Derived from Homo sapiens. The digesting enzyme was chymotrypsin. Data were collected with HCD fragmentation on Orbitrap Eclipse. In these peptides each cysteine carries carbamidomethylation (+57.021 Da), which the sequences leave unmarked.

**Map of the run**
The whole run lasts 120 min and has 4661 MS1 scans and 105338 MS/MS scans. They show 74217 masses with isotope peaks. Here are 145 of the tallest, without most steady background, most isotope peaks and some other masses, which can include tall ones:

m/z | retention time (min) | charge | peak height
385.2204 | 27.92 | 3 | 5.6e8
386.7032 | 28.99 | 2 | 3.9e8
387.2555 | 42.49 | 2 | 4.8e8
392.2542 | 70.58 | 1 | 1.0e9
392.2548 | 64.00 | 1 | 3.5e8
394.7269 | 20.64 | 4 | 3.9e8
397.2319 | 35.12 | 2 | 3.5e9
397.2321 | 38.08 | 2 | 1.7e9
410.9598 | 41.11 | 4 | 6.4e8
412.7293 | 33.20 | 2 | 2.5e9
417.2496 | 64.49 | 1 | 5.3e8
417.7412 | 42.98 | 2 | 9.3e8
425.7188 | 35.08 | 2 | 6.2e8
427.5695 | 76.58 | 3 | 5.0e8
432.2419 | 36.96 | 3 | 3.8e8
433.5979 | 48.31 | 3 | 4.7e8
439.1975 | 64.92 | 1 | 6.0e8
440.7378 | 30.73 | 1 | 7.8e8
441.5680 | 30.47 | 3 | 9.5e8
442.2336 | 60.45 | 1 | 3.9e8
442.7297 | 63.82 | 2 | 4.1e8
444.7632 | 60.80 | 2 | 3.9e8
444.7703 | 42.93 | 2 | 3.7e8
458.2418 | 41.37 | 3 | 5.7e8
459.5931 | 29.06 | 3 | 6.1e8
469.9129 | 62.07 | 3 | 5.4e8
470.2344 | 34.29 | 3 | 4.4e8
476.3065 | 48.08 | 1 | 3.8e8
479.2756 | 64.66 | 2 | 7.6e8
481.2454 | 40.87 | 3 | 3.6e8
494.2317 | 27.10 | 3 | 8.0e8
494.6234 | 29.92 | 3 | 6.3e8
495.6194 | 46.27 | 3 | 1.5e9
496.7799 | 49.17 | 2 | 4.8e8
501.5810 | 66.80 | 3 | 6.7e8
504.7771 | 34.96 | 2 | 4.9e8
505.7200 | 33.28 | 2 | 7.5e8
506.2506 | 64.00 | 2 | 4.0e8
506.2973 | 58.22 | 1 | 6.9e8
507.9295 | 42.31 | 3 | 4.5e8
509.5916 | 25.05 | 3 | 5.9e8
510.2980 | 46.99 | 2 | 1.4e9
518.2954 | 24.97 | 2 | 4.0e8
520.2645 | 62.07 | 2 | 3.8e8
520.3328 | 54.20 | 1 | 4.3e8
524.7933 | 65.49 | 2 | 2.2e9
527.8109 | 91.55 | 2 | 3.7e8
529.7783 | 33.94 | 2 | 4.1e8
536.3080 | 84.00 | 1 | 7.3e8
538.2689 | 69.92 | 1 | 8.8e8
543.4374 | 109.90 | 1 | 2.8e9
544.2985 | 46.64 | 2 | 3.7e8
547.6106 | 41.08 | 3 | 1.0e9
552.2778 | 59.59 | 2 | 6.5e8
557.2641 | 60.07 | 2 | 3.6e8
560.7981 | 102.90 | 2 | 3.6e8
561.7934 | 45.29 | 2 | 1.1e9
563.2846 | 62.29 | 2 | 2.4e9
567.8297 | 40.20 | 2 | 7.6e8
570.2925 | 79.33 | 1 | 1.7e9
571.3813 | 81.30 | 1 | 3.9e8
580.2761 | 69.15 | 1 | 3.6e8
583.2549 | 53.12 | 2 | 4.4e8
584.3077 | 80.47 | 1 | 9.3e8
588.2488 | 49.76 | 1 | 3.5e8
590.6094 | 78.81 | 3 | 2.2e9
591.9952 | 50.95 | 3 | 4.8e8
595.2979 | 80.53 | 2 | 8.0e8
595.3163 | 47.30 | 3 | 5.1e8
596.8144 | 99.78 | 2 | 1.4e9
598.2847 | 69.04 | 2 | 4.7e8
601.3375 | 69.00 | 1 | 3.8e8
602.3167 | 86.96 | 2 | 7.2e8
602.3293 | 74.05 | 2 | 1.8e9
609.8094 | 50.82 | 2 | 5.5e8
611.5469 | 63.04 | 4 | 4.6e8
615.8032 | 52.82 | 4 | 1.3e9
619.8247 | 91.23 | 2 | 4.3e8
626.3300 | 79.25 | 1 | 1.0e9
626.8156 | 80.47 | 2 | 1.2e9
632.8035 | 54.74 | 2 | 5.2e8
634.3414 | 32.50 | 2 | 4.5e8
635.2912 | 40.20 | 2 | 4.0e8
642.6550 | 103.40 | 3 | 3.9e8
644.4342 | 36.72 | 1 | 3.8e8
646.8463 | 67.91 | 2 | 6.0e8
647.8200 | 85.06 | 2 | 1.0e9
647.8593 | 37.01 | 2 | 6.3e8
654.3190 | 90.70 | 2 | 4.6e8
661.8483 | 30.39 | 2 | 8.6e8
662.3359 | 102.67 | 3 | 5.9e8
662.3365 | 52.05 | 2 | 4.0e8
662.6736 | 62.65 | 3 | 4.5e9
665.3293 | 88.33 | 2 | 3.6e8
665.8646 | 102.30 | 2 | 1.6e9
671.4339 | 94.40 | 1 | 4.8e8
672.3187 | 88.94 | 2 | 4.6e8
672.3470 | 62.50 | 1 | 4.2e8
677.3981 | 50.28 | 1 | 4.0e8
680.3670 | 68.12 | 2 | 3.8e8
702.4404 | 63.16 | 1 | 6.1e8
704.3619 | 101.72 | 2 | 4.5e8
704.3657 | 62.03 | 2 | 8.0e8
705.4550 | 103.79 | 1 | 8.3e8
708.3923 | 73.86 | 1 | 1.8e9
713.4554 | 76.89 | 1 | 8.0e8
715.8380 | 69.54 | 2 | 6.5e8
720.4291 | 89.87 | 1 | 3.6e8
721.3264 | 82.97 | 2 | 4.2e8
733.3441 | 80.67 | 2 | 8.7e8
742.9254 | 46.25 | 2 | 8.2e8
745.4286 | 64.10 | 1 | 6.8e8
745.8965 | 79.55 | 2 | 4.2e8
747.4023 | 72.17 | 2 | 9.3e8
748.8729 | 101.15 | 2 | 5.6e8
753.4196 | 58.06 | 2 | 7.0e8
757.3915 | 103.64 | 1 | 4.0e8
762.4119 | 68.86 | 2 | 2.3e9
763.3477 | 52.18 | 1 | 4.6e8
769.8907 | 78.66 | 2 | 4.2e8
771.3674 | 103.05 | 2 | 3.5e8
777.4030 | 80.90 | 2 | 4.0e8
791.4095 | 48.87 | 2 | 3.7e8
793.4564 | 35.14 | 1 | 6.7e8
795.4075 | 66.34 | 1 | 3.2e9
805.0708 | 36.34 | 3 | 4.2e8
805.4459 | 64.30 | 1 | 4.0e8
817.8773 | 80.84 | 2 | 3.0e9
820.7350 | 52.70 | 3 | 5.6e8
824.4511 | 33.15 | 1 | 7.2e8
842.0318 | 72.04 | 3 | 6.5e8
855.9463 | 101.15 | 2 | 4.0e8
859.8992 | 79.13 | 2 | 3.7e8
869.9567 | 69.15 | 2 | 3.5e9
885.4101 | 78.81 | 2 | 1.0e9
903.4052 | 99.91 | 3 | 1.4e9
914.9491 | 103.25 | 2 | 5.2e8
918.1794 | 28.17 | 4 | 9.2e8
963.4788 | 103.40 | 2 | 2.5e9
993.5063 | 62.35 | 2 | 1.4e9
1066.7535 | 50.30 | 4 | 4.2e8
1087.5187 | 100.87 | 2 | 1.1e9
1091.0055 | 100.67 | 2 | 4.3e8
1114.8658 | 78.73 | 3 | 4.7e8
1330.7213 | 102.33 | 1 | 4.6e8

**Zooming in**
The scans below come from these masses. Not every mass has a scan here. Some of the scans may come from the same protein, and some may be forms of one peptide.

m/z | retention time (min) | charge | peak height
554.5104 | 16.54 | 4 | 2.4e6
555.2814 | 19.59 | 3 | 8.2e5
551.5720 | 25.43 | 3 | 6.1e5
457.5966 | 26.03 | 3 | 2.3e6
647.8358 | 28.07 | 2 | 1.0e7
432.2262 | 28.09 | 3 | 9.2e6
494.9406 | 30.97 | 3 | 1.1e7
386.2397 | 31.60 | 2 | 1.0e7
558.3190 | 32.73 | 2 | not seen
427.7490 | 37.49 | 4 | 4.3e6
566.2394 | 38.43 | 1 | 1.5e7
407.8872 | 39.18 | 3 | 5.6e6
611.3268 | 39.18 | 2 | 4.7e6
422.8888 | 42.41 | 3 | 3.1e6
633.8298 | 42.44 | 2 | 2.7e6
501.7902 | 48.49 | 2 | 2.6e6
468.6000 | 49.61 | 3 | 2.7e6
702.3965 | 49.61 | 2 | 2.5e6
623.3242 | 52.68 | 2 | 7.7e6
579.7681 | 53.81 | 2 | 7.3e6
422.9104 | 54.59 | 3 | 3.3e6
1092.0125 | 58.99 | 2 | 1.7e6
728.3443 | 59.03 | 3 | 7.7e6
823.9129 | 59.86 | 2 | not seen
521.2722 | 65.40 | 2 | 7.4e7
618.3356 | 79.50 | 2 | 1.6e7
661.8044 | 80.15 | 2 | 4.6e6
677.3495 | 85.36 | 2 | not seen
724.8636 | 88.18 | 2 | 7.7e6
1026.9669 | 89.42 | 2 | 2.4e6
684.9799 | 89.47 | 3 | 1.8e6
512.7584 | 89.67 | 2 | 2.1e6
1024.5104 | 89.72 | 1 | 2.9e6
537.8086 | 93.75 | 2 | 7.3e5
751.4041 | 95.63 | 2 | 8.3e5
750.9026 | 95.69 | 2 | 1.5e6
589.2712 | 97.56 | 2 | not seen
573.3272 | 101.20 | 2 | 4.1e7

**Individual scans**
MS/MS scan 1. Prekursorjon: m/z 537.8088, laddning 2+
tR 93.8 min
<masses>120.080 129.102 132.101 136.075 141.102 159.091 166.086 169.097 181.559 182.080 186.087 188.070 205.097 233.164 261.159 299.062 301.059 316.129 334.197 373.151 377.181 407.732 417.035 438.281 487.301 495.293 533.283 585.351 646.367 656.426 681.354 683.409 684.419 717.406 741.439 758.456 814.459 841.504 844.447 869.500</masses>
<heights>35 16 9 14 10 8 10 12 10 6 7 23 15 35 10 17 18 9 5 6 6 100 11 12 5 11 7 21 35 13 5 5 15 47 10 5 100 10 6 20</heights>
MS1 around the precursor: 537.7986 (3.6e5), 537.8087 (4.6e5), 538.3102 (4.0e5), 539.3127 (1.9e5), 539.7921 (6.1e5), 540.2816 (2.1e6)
Top hit: LFPALRPGGF
Estimated confidence: firm, 99%
Lower-ranked matches: n/a
Source protein: Sequestosome-1 (SQSTM1, Q13501)
Fragment matches:
y1 +F: 166.086
y4 +PGG: 377.181
y5 +R: 533.283
y6 +L: 646.367
y7 +A: 717.406
y8 +P: 814.459
y8²⁺: 407.732
b2 +LF: 261.159
y2-H2O: 205.097
a2: 233.164
PA-CO internal: 141.102
PA internal: 169.097
PALR internal: 438.281
immonium F: 120.080

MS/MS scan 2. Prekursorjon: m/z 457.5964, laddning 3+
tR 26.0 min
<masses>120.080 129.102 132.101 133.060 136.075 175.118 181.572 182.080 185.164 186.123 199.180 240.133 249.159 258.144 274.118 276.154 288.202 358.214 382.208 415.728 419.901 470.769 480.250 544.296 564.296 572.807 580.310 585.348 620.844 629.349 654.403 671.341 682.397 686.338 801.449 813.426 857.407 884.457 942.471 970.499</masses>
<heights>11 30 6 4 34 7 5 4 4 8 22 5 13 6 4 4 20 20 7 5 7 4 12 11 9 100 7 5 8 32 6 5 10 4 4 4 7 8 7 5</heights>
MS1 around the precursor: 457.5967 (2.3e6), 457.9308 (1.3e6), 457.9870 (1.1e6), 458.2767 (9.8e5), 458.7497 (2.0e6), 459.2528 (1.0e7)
Top hit: LLGKEDAAREIR
Estimated confidence: firm, 99%
Lower-ranked matches: n/a
Source protein: Sequestosome-1 (SQSTM1, Q13501)
Fragment matches:
y1 +R: 175.118
y2 +I: 288.202
y6²⁺: 358.214
y7²⁺ +D: 415.728
y8²⁺ +E: 480.250
y9²⁺ +K: 544.296
y10²⁺ +G: 572.807
y10³⁺: 382.208
y11²⁺ +L: 629.349
y11³⁺: 419.901
y7-NH3: 813.426
y8-NH3: 942.471
y10-NH3²⁺: 564.296
a2: 199.180
GK internal: 186.123
KE-H2O internal: 240.133
KE internal: 258.144

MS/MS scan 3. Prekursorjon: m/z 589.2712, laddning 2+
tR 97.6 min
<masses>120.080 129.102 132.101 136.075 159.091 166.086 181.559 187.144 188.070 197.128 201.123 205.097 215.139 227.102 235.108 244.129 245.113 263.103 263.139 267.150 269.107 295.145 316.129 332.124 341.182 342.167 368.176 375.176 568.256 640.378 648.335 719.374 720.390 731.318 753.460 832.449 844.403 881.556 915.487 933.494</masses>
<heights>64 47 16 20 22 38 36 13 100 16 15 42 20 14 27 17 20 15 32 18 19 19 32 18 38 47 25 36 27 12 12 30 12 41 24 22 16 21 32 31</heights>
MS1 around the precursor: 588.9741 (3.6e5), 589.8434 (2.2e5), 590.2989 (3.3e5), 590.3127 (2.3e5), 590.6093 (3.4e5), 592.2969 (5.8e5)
Top hit: MHVAEYLEW
Estimated confidence: firm, 99%
Lower-ranked matches: n/a
Source protein: Diacylglycerol kinase beta (DGKB, Q9Y6T7)
Fragment matches:
y1 +W: 205.097
b2 +MH: 269.107
b3 +V: 368.176
b5 +AE: 568.256
b6 +Y: 731.318
b7 +L: 844.403
y2-H2O: 316.129
immonium Y: 136.075
immonium W: 159.091

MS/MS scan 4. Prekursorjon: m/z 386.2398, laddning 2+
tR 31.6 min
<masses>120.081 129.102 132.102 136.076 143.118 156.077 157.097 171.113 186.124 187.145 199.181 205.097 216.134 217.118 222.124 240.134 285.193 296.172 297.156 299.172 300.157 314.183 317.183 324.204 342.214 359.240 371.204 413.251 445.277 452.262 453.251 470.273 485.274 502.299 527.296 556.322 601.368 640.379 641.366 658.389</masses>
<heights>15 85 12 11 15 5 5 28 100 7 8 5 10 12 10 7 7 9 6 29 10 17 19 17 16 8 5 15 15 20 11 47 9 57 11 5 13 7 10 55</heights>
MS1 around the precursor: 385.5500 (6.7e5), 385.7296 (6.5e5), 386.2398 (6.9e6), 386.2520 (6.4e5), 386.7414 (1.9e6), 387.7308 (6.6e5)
Top hit: IGVGKQGL
Estimated confidence: fair, 75%
Lower-ranked matches: IGVGKGGAL [speculative, 20%]
Source protein: Diacylglycerol kinase beta (DGKB, Q9Y6T7), if the peptide is right
Fragment matches, taking the likeliest candidate:
y1 +L: 132.102
y3 +QG: 317.183
y4 +K: 445.277
y5 +G: 502.299
y6 +V: 601.368
y7 +G: 658.389
b2 +IG: 171.113
b7: 640.379
y3-H2O: 299.172
y3-NH3: 300.157
y5-NH3: 485.274
y7-NH3: 641.366
a2: 143.118
VGK internal: 285.193
GKQ internal: 314.183
GVGK internal: 342.214
GKQG internal: 371.204
VGKQ internal: 413.251

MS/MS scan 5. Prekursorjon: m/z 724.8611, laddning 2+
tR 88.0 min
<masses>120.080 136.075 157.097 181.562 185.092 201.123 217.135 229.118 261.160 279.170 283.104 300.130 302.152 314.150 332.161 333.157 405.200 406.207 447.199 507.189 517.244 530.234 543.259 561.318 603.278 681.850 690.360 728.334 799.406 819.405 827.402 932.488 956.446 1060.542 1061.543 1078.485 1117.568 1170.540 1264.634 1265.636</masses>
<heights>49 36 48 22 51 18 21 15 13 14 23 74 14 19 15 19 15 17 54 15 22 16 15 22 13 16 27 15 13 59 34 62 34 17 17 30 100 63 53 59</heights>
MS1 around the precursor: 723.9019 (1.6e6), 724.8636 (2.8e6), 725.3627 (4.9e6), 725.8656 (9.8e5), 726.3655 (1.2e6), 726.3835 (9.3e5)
Top hit: SPFGQIEECRIL
Estimated confidence: firm, 99%
Lower-ranked matches: n/a
Source protein: CUGBP Elav-like family member 2 (CELF2, O95319)
Fragment matches:
y4: 561.318
y5 +E: 690.360
y6 +E: 819.405
y7 +I: 932.488
y8 +Q: 1060.542
y9 +G: 1117.568
y10 +F: 1264.634
b2 +SP: 185.092
b3 +F: 332.161
b5 +GQ: 517.244
b3-H2O: 314.150
a2: 157.097
PFG internal: 302.152
FGQ internal: 333.157
immonium F: 120.080
y8 13C: 1061.543
y10 13C: 1265.636

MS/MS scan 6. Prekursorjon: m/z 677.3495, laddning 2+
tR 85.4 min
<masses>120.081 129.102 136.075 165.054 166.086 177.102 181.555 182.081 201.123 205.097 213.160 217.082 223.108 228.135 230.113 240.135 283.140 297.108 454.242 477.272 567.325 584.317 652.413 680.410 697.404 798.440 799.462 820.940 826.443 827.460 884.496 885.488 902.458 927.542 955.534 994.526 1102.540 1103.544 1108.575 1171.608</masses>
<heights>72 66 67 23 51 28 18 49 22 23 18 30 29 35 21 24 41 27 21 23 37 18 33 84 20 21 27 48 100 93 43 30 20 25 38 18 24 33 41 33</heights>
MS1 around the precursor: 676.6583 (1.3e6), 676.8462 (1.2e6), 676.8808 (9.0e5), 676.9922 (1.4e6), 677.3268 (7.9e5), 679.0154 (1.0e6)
Top hit: RAPELIFGATDY via the M+1 peak
Estimated confidence: firm, 99%
Lower-ranked matches: n/a
Source protein: Glycogen synthase kinase-3 alpha (GSK3A, P49840) (or a close relative)
Fragment matches:
y1 +Y: 182.081
y2 +D: 297.108
b4: 454.242
b5 +L: 567.325
b6 +I: 680.410
b8 +FG: 884.496
b9 +A: 955.534
b11 +TD: 1171.608
a6: 652.413
a9: 927.542
GAT internal: 230.113
immonium F: 120.081
immonium Y: 136.075

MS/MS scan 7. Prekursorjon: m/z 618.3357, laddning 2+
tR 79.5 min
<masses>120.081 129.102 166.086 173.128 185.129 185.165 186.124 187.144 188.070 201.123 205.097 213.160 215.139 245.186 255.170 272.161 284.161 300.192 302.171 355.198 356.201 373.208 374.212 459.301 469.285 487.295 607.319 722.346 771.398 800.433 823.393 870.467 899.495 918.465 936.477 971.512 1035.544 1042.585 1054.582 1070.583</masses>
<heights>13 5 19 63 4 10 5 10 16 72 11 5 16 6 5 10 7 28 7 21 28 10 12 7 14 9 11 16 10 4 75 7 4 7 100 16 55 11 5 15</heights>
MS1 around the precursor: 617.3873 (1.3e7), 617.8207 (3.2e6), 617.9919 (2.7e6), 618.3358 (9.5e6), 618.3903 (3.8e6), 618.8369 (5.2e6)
Top hit: SLVLTDREGVF
Estimated confidence: firm, 99%
Lower-ranked matches: n/a
Source protein: RCC1-like G exchanging factor-like protein (RCC1L, Q96I51)
Fragment matches:
y1 +F: 166.086
y5: 607.319
y6 +D: 722.346
y7 +T: 823.393
y8 +L: 936.477
y9 +V: 1035.544
b2 +SL: 201.123
b3 +V: 300.192
b9: 971.512
b10 +V: 1070.583
y8-H2O: 918.465
a2: 173.128
a10: 1042.585
LV-CO internal: 185.165
LT-CO internal: 187.144
LV internal: 213.160
LT internal: 215.139
immonium F: 120.081

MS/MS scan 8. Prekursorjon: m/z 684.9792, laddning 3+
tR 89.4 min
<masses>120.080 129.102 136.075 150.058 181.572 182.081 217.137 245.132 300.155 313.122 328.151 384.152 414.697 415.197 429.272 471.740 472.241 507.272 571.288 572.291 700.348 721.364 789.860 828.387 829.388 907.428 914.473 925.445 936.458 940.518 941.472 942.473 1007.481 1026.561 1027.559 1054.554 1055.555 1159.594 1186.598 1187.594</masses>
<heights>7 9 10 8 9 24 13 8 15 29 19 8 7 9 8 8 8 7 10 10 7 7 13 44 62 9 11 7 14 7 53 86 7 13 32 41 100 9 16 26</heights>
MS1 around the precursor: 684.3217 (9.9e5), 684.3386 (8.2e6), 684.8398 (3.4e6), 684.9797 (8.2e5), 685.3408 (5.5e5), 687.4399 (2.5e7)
Top hit: (+42.01)-ADVFPGNDSTASQDVANRF
Estimated confidence: good, 90%
Lower-ranked matches: n/a
Source protein: Protein kinase C alpha type (PRKCA, P17252)
Fragment matches:
y4: 507.272
y6 +DV: 721.364
y8 +SQ: 936.458
y9 +A: 1007.481
y15²⁺: 789.860
b3 +(+42.01)-ADV: 328.151
a3: 300.155
immonium F: 120.080

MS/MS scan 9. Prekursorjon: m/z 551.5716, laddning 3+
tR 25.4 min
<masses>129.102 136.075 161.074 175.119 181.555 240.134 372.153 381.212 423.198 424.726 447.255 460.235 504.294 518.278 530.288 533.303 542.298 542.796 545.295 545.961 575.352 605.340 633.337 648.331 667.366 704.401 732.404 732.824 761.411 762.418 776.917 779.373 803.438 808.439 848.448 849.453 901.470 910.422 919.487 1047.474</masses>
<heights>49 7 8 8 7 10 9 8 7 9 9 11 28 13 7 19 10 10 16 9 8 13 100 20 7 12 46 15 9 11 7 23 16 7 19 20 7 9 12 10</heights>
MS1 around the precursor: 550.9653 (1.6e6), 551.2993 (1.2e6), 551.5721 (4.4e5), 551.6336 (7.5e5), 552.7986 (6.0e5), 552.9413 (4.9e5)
Top hit: GMCKEHMMDGVTTR
Estimated confidence: firm, 99%
Lower-ranked matches: n/a
Source protein: Protein kinase C alpha type (PRKCA, P17252)
Fragment matches:
y1 +R: 175.119
y5: 533.303
y6 +D: 648.331
y7 +M: 779.373
y8 +M: 910.422
y9 +H: 1047.474
y12²⁺ +CKE: 732.824
b6²⁺: 372.153
a2: 161.074

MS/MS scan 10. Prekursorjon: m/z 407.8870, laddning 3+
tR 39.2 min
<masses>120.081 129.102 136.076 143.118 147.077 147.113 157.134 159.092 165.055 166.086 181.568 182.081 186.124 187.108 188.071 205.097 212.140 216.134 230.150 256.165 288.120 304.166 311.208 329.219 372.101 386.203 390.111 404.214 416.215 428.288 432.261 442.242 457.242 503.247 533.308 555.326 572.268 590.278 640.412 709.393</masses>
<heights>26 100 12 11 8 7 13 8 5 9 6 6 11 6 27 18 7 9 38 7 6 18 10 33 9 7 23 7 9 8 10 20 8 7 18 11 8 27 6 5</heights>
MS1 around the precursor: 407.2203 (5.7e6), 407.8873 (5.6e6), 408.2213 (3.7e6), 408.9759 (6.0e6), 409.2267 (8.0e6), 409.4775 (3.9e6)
Top hit: SSKTADVTKVW
Estimated confidence: firm, 99%
Lower-ranked matches: n/a
Source protein: RCC1-like G exchanging factor-like protein (RCC1L, Q96I51)
Fragment matches:
y1 +W: 205.097
y2 +V: 304.166
y3 +K: 432.261
y4 +T: 533.308
b4: 404.214
b6 +AD: 590.278
b4-H2O: 386.203
b5-H2O: 457.242
b6-H2O: 572.268
a2: 147.077
TAD internal: 288.120
VTK-H2O internal: 311.208
VTK internal: 329.219
KTAD internal: 416.215
VTKV internal: 428.288
immonium W: 159.092

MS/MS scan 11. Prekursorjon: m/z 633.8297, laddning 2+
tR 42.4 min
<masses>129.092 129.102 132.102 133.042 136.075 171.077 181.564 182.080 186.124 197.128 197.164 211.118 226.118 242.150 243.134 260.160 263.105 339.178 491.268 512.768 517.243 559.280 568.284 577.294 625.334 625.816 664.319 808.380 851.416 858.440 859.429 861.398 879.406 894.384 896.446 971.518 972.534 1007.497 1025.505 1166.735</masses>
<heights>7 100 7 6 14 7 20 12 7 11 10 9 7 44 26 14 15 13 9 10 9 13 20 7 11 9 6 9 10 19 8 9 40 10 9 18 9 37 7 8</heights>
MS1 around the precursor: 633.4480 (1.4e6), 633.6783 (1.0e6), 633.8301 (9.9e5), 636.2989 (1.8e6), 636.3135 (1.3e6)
Top hit: KLCDFGSAKQL
Estimated confidence: firm, 99%
Lower-ranked matches: n/a
Source protein: Glycogen synthase kinase-3 alpha (GSK3A, P49840) (or a close relative)
Fragment matches:
y1 +L: 132.102
y2 +Q: 260.160
b4: 517.243
b5 +F: 664.319
b7 +GS: 808.380
b8 +A: 879.406
b9 +K: 1007.497
b10²⁺ +Q: 568.284
y2-H2O: 242.150
y2-NH3: 243.134
b8-H2O: 861.398
b10-H2O²⁺: 559.280
immonium C(cam): 133.042

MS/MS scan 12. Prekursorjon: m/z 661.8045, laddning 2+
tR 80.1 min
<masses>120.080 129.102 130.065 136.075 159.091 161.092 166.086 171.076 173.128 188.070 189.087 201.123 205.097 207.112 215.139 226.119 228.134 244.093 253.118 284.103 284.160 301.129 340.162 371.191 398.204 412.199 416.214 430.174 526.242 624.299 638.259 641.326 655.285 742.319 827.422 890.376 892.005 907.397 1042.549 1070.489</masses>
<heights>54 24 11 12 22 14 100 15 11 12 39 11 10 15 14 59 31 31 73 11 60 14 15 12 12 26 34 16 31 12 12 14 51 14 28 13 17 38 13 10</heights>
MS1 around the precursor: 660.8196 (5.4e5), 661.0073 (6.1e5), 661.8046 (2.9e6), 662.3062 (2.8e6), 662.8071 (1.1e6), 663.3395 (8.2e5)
Top hit: STLNPQWNESF
Estimated confidence: firm, 99%
Lower-ranked matches: n/a
Source protein: Protein kinase C alpha type (PRKCA, P17252)
Fragment matches:
y1 +F: 166.086
y2 +S: 253.118
y7: 907.397
b2 +ST: 189.087
b4 +LN: 416.214
b6 +PQ: 641.326
b9 +WNE: 1070.489
y7-NH3: 890.376
b2-H2O: 171.076
b3-H2O: 284.160
b4-H2O: 398.204
b6-NH3: 624.299
a2: 161.092
TL internal: 215.139
PQ internal: 226.119
LN internal: 228.134
NE internal: 244.093
WN internal: 301.129
NPQ internal: 340.162
PQW internal: 412.199
WNE internal: 430.174
NPQW internal: 526.242
PQWNE internal: 655.285
PQWNES internal: 742.319
immonium F: 120.080
immonium W: 159.091

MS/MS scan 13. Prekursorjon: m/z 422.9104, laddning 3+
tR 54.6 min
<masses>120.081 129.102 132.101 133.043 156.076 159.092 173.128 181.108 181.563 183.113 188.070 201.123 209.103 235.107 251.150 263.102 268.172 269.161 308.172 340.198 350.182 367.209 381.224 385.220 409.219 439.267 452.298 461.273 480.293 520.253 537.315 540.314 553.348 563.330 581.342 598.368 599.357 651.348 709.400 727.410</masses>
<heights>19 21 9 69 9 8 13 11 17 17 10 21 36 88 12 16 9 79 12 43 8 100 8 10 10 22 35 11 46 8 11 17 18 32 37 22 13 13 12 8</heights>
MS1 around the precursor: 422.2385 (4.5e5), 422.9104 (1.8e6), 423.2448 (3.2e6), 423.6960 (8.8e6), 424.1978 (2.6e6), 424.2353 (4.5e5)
Top hit: EVRLTQTVAHL
Estimated confidence: firm, 99%
Lower-ranked matches: n/a
Source protein: Ubiquitin-like protein ISG15 (ISG15, P05161)
Fragment matches:
y1 +L: 132.101
y2 +H: 269.161
y3 +A: 340.198
y4 +V: 439.267
y5 +T: 540.314
b3 +EVR: 385.220
b5 +LT: 599.357
b6 +Q: 727.410
y2-H2O: 251.150
y6-NH3: 651.348
b3-H2O: 367.209
b4-H2O: 480.293
b5-H2O: 581.342
b6-H2O: 709.400
a2: 201.123
AH-CO internal: 181.108
AH internal: 209.103
VAH internal: 308.172
TVAH internal: 409.219

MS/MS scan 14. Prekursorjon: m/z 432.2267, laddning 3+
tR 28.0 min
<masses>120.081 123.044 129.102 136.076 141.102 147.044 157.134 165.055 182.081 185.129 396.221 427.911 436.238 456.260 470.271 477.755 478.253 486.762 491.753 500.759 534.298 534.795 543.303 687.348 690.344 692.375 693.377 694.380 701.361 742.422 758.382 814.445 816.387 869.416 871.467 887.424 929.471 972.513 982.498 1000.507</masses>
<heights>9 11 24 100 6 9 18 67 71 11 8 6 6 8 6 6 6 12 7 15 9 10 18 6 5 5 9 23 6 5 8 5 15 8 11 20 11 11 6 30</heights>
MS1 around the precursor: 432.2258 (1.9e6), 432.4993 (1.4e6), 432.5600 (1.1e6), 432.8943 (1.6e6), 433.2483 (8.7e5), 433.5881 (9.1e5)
Top hit: LADRKGTEELY
Estimated confidence: firm, 99%
Lower-ranked matches: n/a
Source protein: Protein kinase C alpha type (PRKCA, P17252)
Fragment matches:
y1 +Y: 182.081
b2 +LA: 185.129
b4 +DR: 456.260
b7 +KGT: 742.422
b8 +E: 871.467
b8²⁺: 436.238
b9 +E: 1000.507
b9²⁺: 500.759
b9-H2O: 982.498
b9-H2O²⁺: 491.753
a2: 157.134
a9: 972.513
immonium Y: 136.076

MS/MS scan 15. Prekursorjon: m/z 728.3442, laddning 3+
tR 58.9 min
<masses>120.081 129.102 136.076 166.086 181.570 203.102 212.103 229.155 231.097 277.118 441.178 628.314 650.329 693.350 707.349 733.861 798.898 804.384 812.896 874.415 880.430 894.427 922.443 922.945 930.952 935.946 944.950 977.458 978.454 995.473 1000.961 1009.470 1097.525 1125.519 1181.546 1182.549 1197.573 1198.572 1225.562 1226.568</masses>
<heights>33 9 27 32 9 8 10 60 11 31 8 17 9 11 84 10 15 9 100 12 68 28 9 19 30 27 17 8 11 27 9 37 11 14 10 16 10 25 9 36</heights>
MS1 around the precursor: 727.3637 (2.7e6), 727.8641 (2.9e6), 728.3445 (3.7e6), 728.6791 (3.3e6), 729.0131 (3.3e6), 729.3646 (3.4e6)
Top hit: GTPTREQIREMNPNYTEF
Estimated confidence: good, 90%
Lower-ranked matches: n/a
Source protein: Glycogen synthase kinase-3 alpha (GSK3A, P49840) (or a close relative)
Fragment matches:
y1 +F: 166.086
b11²⁺: 650.329
b12²⁺ +N: 707.349
b14²⁺ +PN: 812.896
b15²⁺ +Y: 894.427
b16²⁺ +T: 944.950
b17²⁺ +E: 1009.470
y2-H2O: 277.118
b14-NH3²⁺: 804.384
b16-H2O²⁺: 935.946
b17-NH3²⁺: 1000.961
TE-CO internal: 203.102
NP internal: 212.103
TE internal: 231.097
immonium F: 120.081
immonium Y: 136.076

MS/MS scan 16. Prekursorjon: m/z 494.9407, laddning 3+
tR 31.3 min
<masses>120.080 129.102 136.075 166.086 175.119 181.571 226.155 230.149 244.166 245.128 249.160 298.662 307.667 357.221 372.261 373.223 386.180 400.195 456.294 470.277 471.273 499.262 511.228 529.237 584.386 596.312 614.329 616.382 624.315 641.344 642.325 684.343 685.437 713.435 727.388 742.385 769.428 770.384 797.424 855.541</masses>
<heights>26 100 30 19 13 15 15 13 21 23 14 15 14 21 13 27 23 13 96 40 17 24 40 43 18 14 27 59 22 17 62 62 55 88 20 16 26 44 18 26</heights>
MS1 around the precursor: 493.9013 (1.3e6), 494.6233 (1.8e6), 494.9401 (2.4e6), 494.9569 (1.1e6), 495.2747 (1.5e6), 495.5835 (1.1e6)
Top hit: ENREIQPPFKPK
Estimated confidence: firm, 99%
Lower-ranked matches: n/a
Source protein: Protein kinase C alpha type (PRKCA, P17252)
Fragment matches:
y2 +PK: 244.166
y3 +K: 372.261
y5 +PF: 616.382
y6 +P: 713.435
y6²⁺: 357.221
b3 +ENR: 400.195
b4 +E: 529.237
b5 +I: 642.325
b6 +Q: 770.384
y1-H2O: 129.102
y2-H2O: 226.155
b4-H2O: 511.228
b5-H2O: 624.315
a5: 614.329
a6: 742.385
PFK internal: 373.223
PPFK internal: 470.277
immonium F: 120.080

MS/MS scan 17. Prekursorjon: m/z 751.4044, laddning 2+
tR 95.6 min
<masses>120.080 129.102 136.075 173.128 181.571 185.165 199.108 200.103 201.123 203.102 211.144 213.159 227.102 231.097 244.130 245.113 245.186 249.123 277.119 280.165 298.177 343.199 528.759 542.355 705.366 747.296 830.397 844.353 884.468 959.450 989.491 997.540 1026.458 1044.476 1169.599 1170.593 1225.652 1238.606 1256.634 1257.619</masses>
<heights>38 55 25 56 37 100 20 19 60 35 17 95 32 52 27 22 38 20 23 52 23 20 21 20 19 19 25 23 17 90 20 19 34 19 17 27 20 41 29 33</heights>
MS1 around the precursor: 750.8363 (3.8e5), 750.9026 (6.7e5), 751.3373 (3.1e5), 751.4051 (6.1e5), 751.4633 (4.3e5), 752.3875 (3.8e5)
Top hit: LVVDKCDEPLSIL via the M+1 peak
Estimated confidence: firm, 99%
Lower-ranked matches: n/a
Source protein: Ubiquitin-like protein ISG15 (ISG15, P05161)
Fragment matches:
y2 +IL: 245.186
y5 +PLS: 542.355
b2 +LV: 213.159
b7: 830.397
b8 +E: 959.450
b9²⁺ +P: 528.759
b10 +L: 1169.599
b11 +S: 1256.634
b11-H2O: 1238.606
a2: 185.165
PLS-H2O internal: 280.165
PLS internal: 298.177
VDK internal: 343.199
b10 13C: 1170.593

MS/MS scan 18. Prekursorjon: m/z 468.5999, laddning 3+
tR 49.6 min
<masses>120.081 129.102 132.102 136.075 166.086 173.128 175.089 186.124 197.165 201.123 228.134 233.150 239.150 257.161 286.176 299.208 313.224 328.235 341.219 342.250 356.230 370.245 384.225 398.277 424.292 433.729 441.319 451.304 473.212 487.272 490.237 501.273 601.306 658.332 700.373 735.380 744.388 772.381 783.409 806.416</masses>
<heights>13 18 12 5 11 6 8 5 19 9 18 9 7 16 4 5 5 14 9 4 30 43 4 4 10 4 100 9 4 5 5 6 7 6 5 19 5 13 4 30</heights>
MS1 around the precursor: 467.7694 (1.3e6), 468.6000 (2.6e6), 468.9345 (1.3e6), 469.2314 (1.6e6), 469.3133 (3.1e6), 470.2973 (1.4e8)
Top hit: GRDSGKVTTVVATL
Estimated confidence: good, 90%
Lower-ranked matches: n/a
Source protein: Glycogen synthase kinase-3 alpha (GSK3A, P49840)
Fragment matches:
y1 +L: 132.102
y2 +T: 233.150
b5: 473.212
b6 +K: 601.306
b7 +V: 700.373
b10²⁺ +TTV: 501.273
y3-H2O: 286.176
b8-H2O: 783.409

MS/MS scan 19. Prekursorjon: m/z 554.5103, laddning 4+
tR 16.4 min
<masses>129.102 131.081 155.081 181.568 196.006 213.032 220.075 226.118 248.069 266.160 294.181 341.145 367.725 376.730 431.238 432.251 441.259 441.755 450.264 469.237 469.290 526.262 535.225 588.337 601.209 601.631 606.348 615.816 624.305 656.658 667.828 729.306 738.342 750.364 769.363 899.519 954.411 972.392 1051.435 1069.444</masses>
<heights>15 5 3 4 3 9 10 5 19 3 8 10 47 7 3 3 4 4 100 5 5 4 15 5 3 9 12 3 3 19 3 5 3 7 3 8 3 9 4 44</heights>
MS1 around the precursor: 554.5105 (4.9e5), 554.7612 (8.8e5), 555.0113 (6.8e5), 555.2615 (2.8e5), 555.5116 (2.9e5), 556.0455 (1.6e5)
Top hit: SCPGADKGPDTDDPRSKHKF
Estimated confidence: good, 90%
Lower-ranked matches: n/a
Source protein: Protein kinase C alpha type (PRKCA, P17252)
Fragment matches:
y2 +KF: 294.181
y3 +H: 431.238
y7: 899.519
y7²⁺: 450.264
y10²⁺ +TDD: 615.816
y13²⁺ +GPD: 750.364
y17³⁺: 624.305
y18³⁺ +P: 656.658
b2 +SC: 248.069
y7-H2O²⁺: 441.259
y7-NH3²⁺: 441.755
a2: 220.075
PG internal: 155.081
PGA internal: 226.118
KH internal: 266.160
PGAD internal: 341.145
PGADK internal: 469.237
PRSK internal: 469.290
PGADKG internal: 526.262
PRSKH internal: 606.348

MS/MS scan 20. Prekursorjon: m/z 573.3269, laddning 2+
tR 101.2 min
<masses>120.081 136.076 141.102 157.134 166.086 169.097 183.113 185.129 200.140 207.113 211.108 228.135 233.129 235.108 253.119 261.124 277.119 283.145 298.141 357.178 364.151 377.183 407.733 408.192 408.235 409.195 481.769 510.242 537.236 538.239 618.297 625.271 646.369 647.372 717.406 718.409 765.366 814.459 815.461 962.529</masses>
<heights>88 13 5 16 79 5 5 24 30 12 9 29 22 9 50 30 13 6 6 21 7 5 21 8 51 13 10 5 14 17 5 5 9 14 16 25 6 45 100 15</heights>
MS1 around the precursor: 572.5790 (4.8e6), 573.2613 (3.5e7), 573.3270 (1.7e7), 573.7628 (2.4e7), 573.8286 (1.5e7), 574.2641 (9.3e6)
Compared with scan 1, this peptide measures about 71.04 Da heavier. Recurring here: that scan's y1, y4, y6, y7, y8 and y8²⁺.
Top hit: ALFPALRPGGF
Estimated confidence: firm, 99%
Lower-ranked matches: n/a
Source protein: Sequestosome-1 (SQSTM1, Q13501)
Fragment matches:
y1 +F: 166.086
y4 +PGG: 377.183
y6 +LR: 646.369
y7 +A: 717.406
y8 +P: 814.459
y8²⁺: 407.733
b2 +AL: 185.129
a2: 157.134
immonium F: 120.081

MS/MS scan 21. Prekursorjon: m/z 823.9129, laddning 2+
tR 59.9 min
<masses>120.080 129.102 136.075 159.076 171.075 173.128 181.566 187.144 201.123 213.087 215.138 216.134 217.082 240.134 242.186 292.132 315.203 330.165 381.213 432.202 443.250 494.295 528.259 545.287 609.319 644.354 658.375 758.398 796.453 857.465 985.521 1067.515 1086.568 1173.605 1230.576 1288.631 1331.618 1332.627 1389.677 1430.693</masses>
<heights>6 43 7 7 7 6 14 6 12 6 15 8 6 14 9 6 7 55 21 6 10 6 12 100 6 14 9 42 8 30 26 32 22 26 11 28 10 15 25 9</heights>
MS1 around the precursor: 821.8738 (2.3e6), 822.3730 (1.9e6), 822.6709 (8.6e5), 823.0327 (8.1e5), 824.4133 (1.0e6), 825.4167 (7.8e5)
Top hit: ASVTDSTQVNVPRCL
Estimated confidence: firm, 99%
Lower-ranked matches: n/a
Source protein: RCC1-like G exchanging factor-like protein (RCC1L, Q96I51)
Fragment matches:
y2 +CL: 292.132
y4 +PR: 545.287
y5 +V: 644.354
y6 +N: 758.398
y7 +V: 857.465
y8 +Q: 985.521
y9 +T: 1086.568
y10 +S: 1173.605
y11 +D: 1288.631
y12 +T: 1389.677
b2 +AS: 159.076
y4-NH3: 528.259
b3-H2O: 240.134
VT-CO internal: 173.128
VT internal: 201.123
TD internal: 217.082

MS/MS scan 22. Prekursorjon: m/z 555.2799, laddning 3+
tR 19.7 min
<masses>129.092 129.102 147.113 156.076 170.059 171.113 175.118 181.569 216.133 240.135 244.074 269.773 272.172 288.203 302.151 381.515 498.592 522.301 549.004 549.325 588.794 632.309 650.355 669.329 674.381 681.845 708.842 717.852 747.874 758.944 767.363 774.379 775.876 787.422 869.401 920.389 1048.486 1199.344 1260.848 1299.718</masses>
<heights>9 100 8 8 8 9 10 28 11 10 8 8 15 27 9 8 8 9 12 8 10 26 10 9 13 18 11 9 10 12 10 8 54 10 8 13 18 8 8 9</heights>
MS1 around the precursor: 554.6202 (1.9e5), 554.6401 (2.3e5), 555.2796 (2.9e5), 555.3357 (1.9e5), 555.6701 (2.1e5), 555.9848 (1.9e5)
Top hit: IGMVSKKCNENDIR
Estimated confidence: firm, 99%
Lower-ranked matches: n/a
Source protein: CUGBP Elav-like family member 2 (CELF2, O95319)
Fragment matches:
y1 +R: 175.118
y2 +I: 288.203
y7: 920.389
y8 +K: 1048.486
y9²⁺ +K: 588.794
y10²⁺ +S: 632.309
y11²⁺ +V: 681.845
y13²⁺ +GM: 775.876
b2 +IG: 171.113
b3 +M: 302.151
y13-NH3²⁺: 767.363

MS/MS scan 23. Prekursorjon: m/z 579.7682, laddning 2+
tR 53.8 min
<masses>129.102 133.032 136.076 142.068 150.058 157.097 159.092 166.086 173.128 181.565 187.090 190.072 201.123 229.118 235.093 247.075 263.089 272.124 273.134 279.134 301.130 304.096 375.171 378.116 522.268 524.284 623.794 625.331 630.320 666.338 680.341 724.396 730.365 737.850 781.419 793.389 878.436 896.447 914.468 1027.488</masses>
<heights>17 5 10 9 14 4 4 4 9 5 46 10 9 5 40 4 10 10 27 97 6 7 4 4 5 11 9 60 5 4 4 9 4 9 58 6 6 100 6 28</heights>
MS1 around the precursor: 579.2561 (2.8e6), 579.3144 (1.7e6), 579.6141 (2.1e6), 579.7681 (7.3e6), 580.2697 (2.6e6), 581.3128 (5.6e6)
Top hit: MMDGVTTRTF
Estimated confidence: firm, 99%
Lower-ranked matches: n/a
Source protein: Protein kinase C alpha type (PRKCA, P17252)
Fragment matches:
y1 +F: 166.086
y4 +TRT: 524.284
y5 +T: 625.331
y6 +V: 724.396
y7 +G: 781.419
y8 +D: 896.447
y9 +M: 1027.488
b2 +MM: 263.089
b3 +D: 378.116
y8-H2O: 878.436
a2: 235.093
GV-CO internal: 129.102
GV internal: 157.097
VT-CO internal: 173.128
VT internal: 201.123
MD internal: 247.075
DGV internal: 272.124
MDG internal: 304.096

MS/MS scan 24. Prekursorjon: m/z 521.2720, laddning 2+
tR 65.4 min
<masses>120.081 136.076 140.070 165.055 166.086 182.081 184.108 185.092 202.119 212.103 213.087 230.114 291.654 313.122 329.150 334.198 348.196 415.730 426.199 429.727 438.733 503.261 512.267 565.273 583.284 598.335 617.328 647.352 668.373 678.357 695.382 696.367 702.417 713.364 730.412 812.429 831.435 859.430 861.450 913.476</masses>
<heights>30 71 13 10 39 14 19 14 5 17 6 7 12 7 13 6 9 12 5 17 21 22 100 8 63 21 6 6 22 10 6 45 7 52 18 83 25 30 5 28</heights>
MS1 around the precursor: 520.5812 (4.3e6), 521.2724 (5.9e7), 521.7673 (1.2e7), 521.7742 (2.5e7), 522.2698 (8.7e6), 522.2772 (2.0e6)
Top hit: QTVDRLYF
Estimated confidence: firm, 99%
Lower-ranked matches: n/a
Source protein: Protein kinase C alpha type (PRKCA, P17252)
Fragment matches:
y1 +F: 166.086
y2 +Y: 329.150
y4 +RL: 598.335
y5 +D: 713.364
y6 +V: 812.429
y7 +T: 913.476
b2 +QT: 230.114
b7²⁺: 438.733
b2-H2O: 212.103
b2-NH3: 213.087
b4-H2O: 426.199
b5-NH3: 583.284
b5-H2O²⁺: 291.654
b6-H2O: 695.382
b6-NH3: 696.367
b6-H2O²⁺: 348.196
b7-NH3: 859.430
b7-H2O²⁺: 429.727
a2: 202.119
p-H2O²⁺: 512.267
immonium F: 120.081
immonium Y: 136.076

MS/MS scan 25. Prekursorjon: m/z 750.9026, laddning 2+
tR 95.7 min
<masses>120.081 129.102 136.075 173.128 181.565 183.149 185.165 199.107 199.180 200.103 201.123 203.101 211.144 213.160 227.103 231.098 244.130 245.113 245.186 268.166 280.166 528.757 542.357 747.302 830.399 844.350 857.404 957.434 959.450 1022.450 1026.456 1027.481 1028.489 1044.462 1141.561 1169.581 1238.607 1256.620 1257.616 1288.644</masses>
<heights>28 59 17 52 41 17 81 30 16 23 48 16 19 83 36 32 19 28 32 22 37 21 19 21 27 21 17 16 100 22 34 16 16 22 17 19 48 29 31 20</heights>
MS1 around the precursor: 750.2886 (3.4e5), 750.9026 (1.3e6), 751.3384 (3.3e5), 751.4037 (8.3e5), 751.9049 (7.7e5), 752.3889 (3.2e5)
Top hit: LVVDKCDEPLSIL
Estimated confidence: firm, 99%
Lower-ranked matches: n/a
Source protein: Ubiquitin-like protein ISG15 (ISG15, P05161)
Fragment matches:
y2 +IL: 245.186
y5 +PLS: 542.357
y11: 1288.644
b2 +LV: 213.160
b8: 959.450
b9²⁺ +P: 528.757
b10 +L: 1169.581
b11 +S: 1256.620
b11-H2O: 1238.607
a2: 185.165
b11 13C: 1257.616

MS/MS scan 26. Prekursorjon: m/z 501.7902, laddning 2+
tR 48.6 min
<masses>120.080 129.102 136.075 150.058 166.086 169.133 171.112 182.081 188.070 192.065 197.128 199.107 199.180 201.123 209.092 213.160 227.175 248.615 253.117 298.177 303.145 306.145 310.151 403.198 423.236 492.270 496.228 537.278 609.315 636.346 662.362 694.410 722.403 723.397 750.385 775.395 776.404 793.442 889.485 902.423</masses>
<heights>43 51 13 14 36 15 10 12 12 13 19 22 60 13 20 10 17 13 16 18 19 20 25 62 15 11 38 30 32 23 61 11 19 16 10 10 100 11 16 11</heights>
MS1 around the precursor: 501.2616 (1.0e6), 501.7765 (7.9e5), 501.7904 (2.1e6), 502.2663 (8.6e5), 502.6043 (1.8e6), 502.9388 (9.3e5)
Top hit: LLNPRQVY
Estimated confidence: tentative, 45%
Lower-ranked matches: LLNPRYNL [speculative, 30%]
Source protein: Diacylglycerol kinase beta (DGKB, Q9Y6T7), if the peptide is right
Fragment matches, taking the likeliest candidate:
y1 +Y: 182.081
y5: 662.362
y6 +N: 776.404
y7 +L: 889.485
b2 +LL: 227.175
a2: 199.180
immonium Y: 136.075

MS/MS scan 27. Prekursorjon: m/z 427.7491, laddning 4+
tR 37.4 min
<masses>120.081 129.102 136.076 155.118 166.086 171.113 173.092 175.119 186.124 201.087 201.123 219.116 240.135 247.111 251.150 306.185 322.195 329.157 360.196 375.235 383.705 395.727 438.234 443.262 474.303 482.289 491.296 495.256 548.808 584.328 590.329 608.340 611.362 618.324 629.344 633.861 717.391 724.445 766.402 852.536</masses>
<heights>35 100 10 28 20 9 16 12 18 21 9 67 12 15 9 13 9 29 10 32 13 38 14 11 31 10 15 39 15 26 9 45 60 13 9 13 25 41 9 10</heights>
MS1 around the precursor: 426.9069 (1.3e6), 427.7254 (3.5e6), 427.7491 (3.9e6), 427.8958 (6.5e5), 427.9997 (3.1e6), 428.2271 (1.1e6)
Top hit: LKAEVADEKLHVTVR
Estimated confidence: firm, 99%
Lower-ranked matches: n/a
Source protein: Protein kinase C alpha type (PRKCA, P17252)
Fragment matches:
y1 +R: 175.119
y3 +TV: 375.235
y4 +V: 474.303
y5 +H: 611.362
y5²⁺: 306.185
y6 +L: 724.445
y7 +K: 852.536
y8²⁺ +E: 491.296
y9²⁺ +D: 548.808
y10²⁺ +A: 584.328
y11²⁺ +V: 633.861
y8-H2O²⁺: 482.289

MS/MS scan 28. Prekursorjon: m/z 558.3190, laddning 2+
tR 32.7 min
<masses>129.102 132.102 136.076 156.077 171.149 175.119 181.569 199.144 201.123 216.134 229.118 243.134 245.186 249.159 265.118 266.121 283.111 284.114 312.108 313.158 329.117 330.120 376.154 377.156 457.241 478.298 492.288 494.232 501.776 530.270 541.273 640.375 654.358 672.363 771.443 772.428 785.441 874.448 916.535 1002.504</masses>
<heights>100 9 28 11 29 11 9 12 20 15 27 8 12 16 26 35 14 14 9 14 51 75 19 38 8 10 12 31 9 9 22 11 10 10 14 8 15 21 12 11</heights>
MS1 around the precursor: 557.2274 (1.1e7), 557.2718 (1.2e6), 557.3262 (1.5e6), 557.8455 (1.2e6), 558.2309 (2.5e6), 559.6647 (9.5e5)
Top hit: LKAEVADEKL
Estimated confidence: tentative, 55%
Lower-ranked matches: n/a
Source protein: Protein kinase C alpha type (PRKCA, P17252), if the peptide is right
Fragment matches:
y1 +L: 132.102
y8: 874.448
y9²⁺ +K: 501.776

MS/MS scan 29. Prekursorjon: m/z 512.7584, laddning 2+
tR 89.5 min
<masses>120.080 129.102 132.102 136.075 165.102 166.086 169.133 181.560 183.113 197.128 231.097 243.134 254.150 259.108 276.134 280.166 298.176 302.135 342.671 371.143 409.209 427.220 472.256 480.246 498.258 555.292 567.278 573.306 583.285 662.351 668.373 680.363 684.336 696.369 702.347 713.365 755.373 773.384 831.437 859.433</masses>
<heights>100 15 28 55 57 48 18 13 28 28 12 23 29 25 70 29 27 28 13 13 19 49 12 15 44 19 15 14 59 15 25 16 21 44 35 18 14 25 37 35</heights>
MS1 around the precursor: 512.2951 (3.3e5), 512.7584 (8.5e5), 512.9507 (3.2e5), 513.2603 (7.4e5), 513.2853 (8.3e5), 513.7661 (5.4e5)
Top hit: (-17.03)-QTVDRLYF
Estimated confidence: firm, 99%
Lower-ranked matches: n/a
Source protein: Protein kinase C alpha type (PRKCA, P17252)
Fragment matches:
y1 +F: 166.086
y5: 713.365
b5: 583.285
b6 +L: 696.369
b7 +Y: 859.433
a5: 555.292
a6: 668.373
a7: 831.437
immonium F: 120.080
immonium Y: 136.075

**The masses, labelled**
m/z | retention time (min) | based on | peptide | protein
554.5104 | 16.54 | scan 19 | SCPGADKGPDTDDPRSKHKF | PRKCA
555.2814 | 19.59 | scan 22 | IGMVSKKCNENDIR | CELF2
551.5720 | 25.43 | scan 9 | GMCKEHMMDGVTTR | PRKCA
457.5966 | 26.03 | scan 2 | LLGKEDAAREIR | SQSTM1
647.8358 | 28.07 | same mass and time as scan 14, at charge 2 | LADRKGTEELY | PRKCA
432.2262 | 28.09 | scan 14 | LADRKGTEELY | PRKCA
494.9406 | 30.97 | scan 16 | ENREIQPPFKPK | PRKCA
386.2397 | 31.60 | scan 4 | IGVGKQGL (uncertain) | DGKB, if the peptide is right
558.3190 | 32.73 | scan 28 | LKAEVADEKL (uncertain) | PRKCA, if the peptide is right
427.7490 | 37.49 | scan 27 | LKAEVADEKLHVTVR | PRKCA
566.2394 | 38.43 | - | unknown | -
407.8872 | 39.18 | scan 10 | SSKTADVTKVW | RCC1L
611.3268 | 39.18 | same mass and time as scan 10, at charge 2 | SSKTADVTKVW | RCC1L
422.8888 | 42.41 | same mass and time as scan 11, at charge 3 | KLCDFGSAKQL | GSK3A (or a close relative)
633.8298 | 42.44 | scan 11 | KLCDFGSAKQL | GSK3A (or a close relative)
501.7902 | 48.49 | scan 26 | LLNPRQVY (only a guess) | DGKB, if the peptide is right
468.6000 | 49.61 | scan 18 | GRDSGKVTTVVATL | GSK3A
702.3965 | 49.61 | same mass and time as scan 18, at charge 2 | GRDSGKVTTVVATL | GSK3A
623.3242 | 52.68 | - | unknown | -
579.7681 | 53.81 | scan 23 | MMDGVTTRTF | PRKCA
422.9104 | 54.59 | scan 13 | EVRLTQTVAHL | ISG15
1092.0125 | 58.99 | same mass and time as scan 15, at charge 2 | GTPTREQIREMNPNYTEF | GSK3A (or a close relative)
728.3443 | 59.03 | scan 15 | GTPTREQIREMNPNYTEF | GSK3A (or a close relative)
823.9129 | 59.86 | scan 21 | ASVTDSTQVNVPRCL | RCC1L
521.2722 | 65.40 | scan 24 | QTVDRLYF | PRKCA
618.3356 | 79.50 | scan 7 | SLVLTDREGVF | RCC1L
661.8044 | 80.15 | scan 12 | STLNPQWNESF | PRKCA
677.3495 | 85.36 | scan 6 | RAPELIFGATDY via the M+1 peak | GSK3A (or a close relative)
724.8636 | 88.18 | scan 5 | SPFGQIEECRIL | CELF2
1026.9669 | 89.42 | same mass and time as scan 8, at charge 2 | (+42.01)-ADVFPGNDSTASQDVANRF | PRKCA
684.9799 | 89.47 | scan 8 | (+42.01)-ADVFPGNDSTASQDVANRF | PRKCA
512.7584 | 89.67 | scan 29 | (-17.03)-QTVDRLYF | PRKCA
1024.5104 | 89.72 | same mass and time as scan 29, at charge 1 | (-17.03)-QTVDRLYF | PRKCA
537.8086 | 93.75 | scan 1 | LFPALRPGGF | SQSTM1
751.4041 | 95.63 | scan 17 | LVVDKCDEPLSIL via the M+1 peak | ISG15
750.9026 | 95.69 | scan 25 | LVVDKCDEPLSIL | ISG15
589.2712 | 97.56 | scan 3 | MHVAEYLEW | DGKB
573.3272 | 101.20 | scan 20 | ALFPALRPGGF | SQSTM1

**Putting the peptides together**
- Scans 1, 2 and 20: 3 peptides of Sequestosome-1 (SQSTM1, Q13501). These scans cover residues 10-21 and 53-63 of its 440 residues.
- Scans 5 and 22: 2 peptides of CUGBP Elav-like family member 2 (CELF2, O95319). These scans cover residues 136-149 and 153-164 of its 508 residues.
- Scans 6, 11, 15 and 18: 4 peptides of Glycogen synthase kinase-3 alpha (GSK3A, P49840). These scans cover residues 94-107, 260-270, 286-297 and 337-354 of its 483 residues. 3 of the peptides could also come from a close relative.
- Scans 7, 10 and 21: 3 peptides of RCC1-like G exchanging factor-like protein (RCC1L, Q96I51). These scans cover residues 122-132, 186-196 and 316-330 of its 464 residues.
- Scans 8, 9, 12, 14, 16, 19, 23, 24, 27 and 29: 9 peptides of Protein kinase C alpha type (PRKCA, P17252). These scans cover residues 2-20, 85-104, 164-178, 217-227, 355-365, 408-415, 483-498 and 606-617 of its 672 residues. Scan 28 may belong here too.
- Scans 13, 17 and 25: 2 peptides of Ubiquitin-like protein ISG15 (ISG15, P05161). These scans cover residues 73-85 and 97-107 of its 165 residues.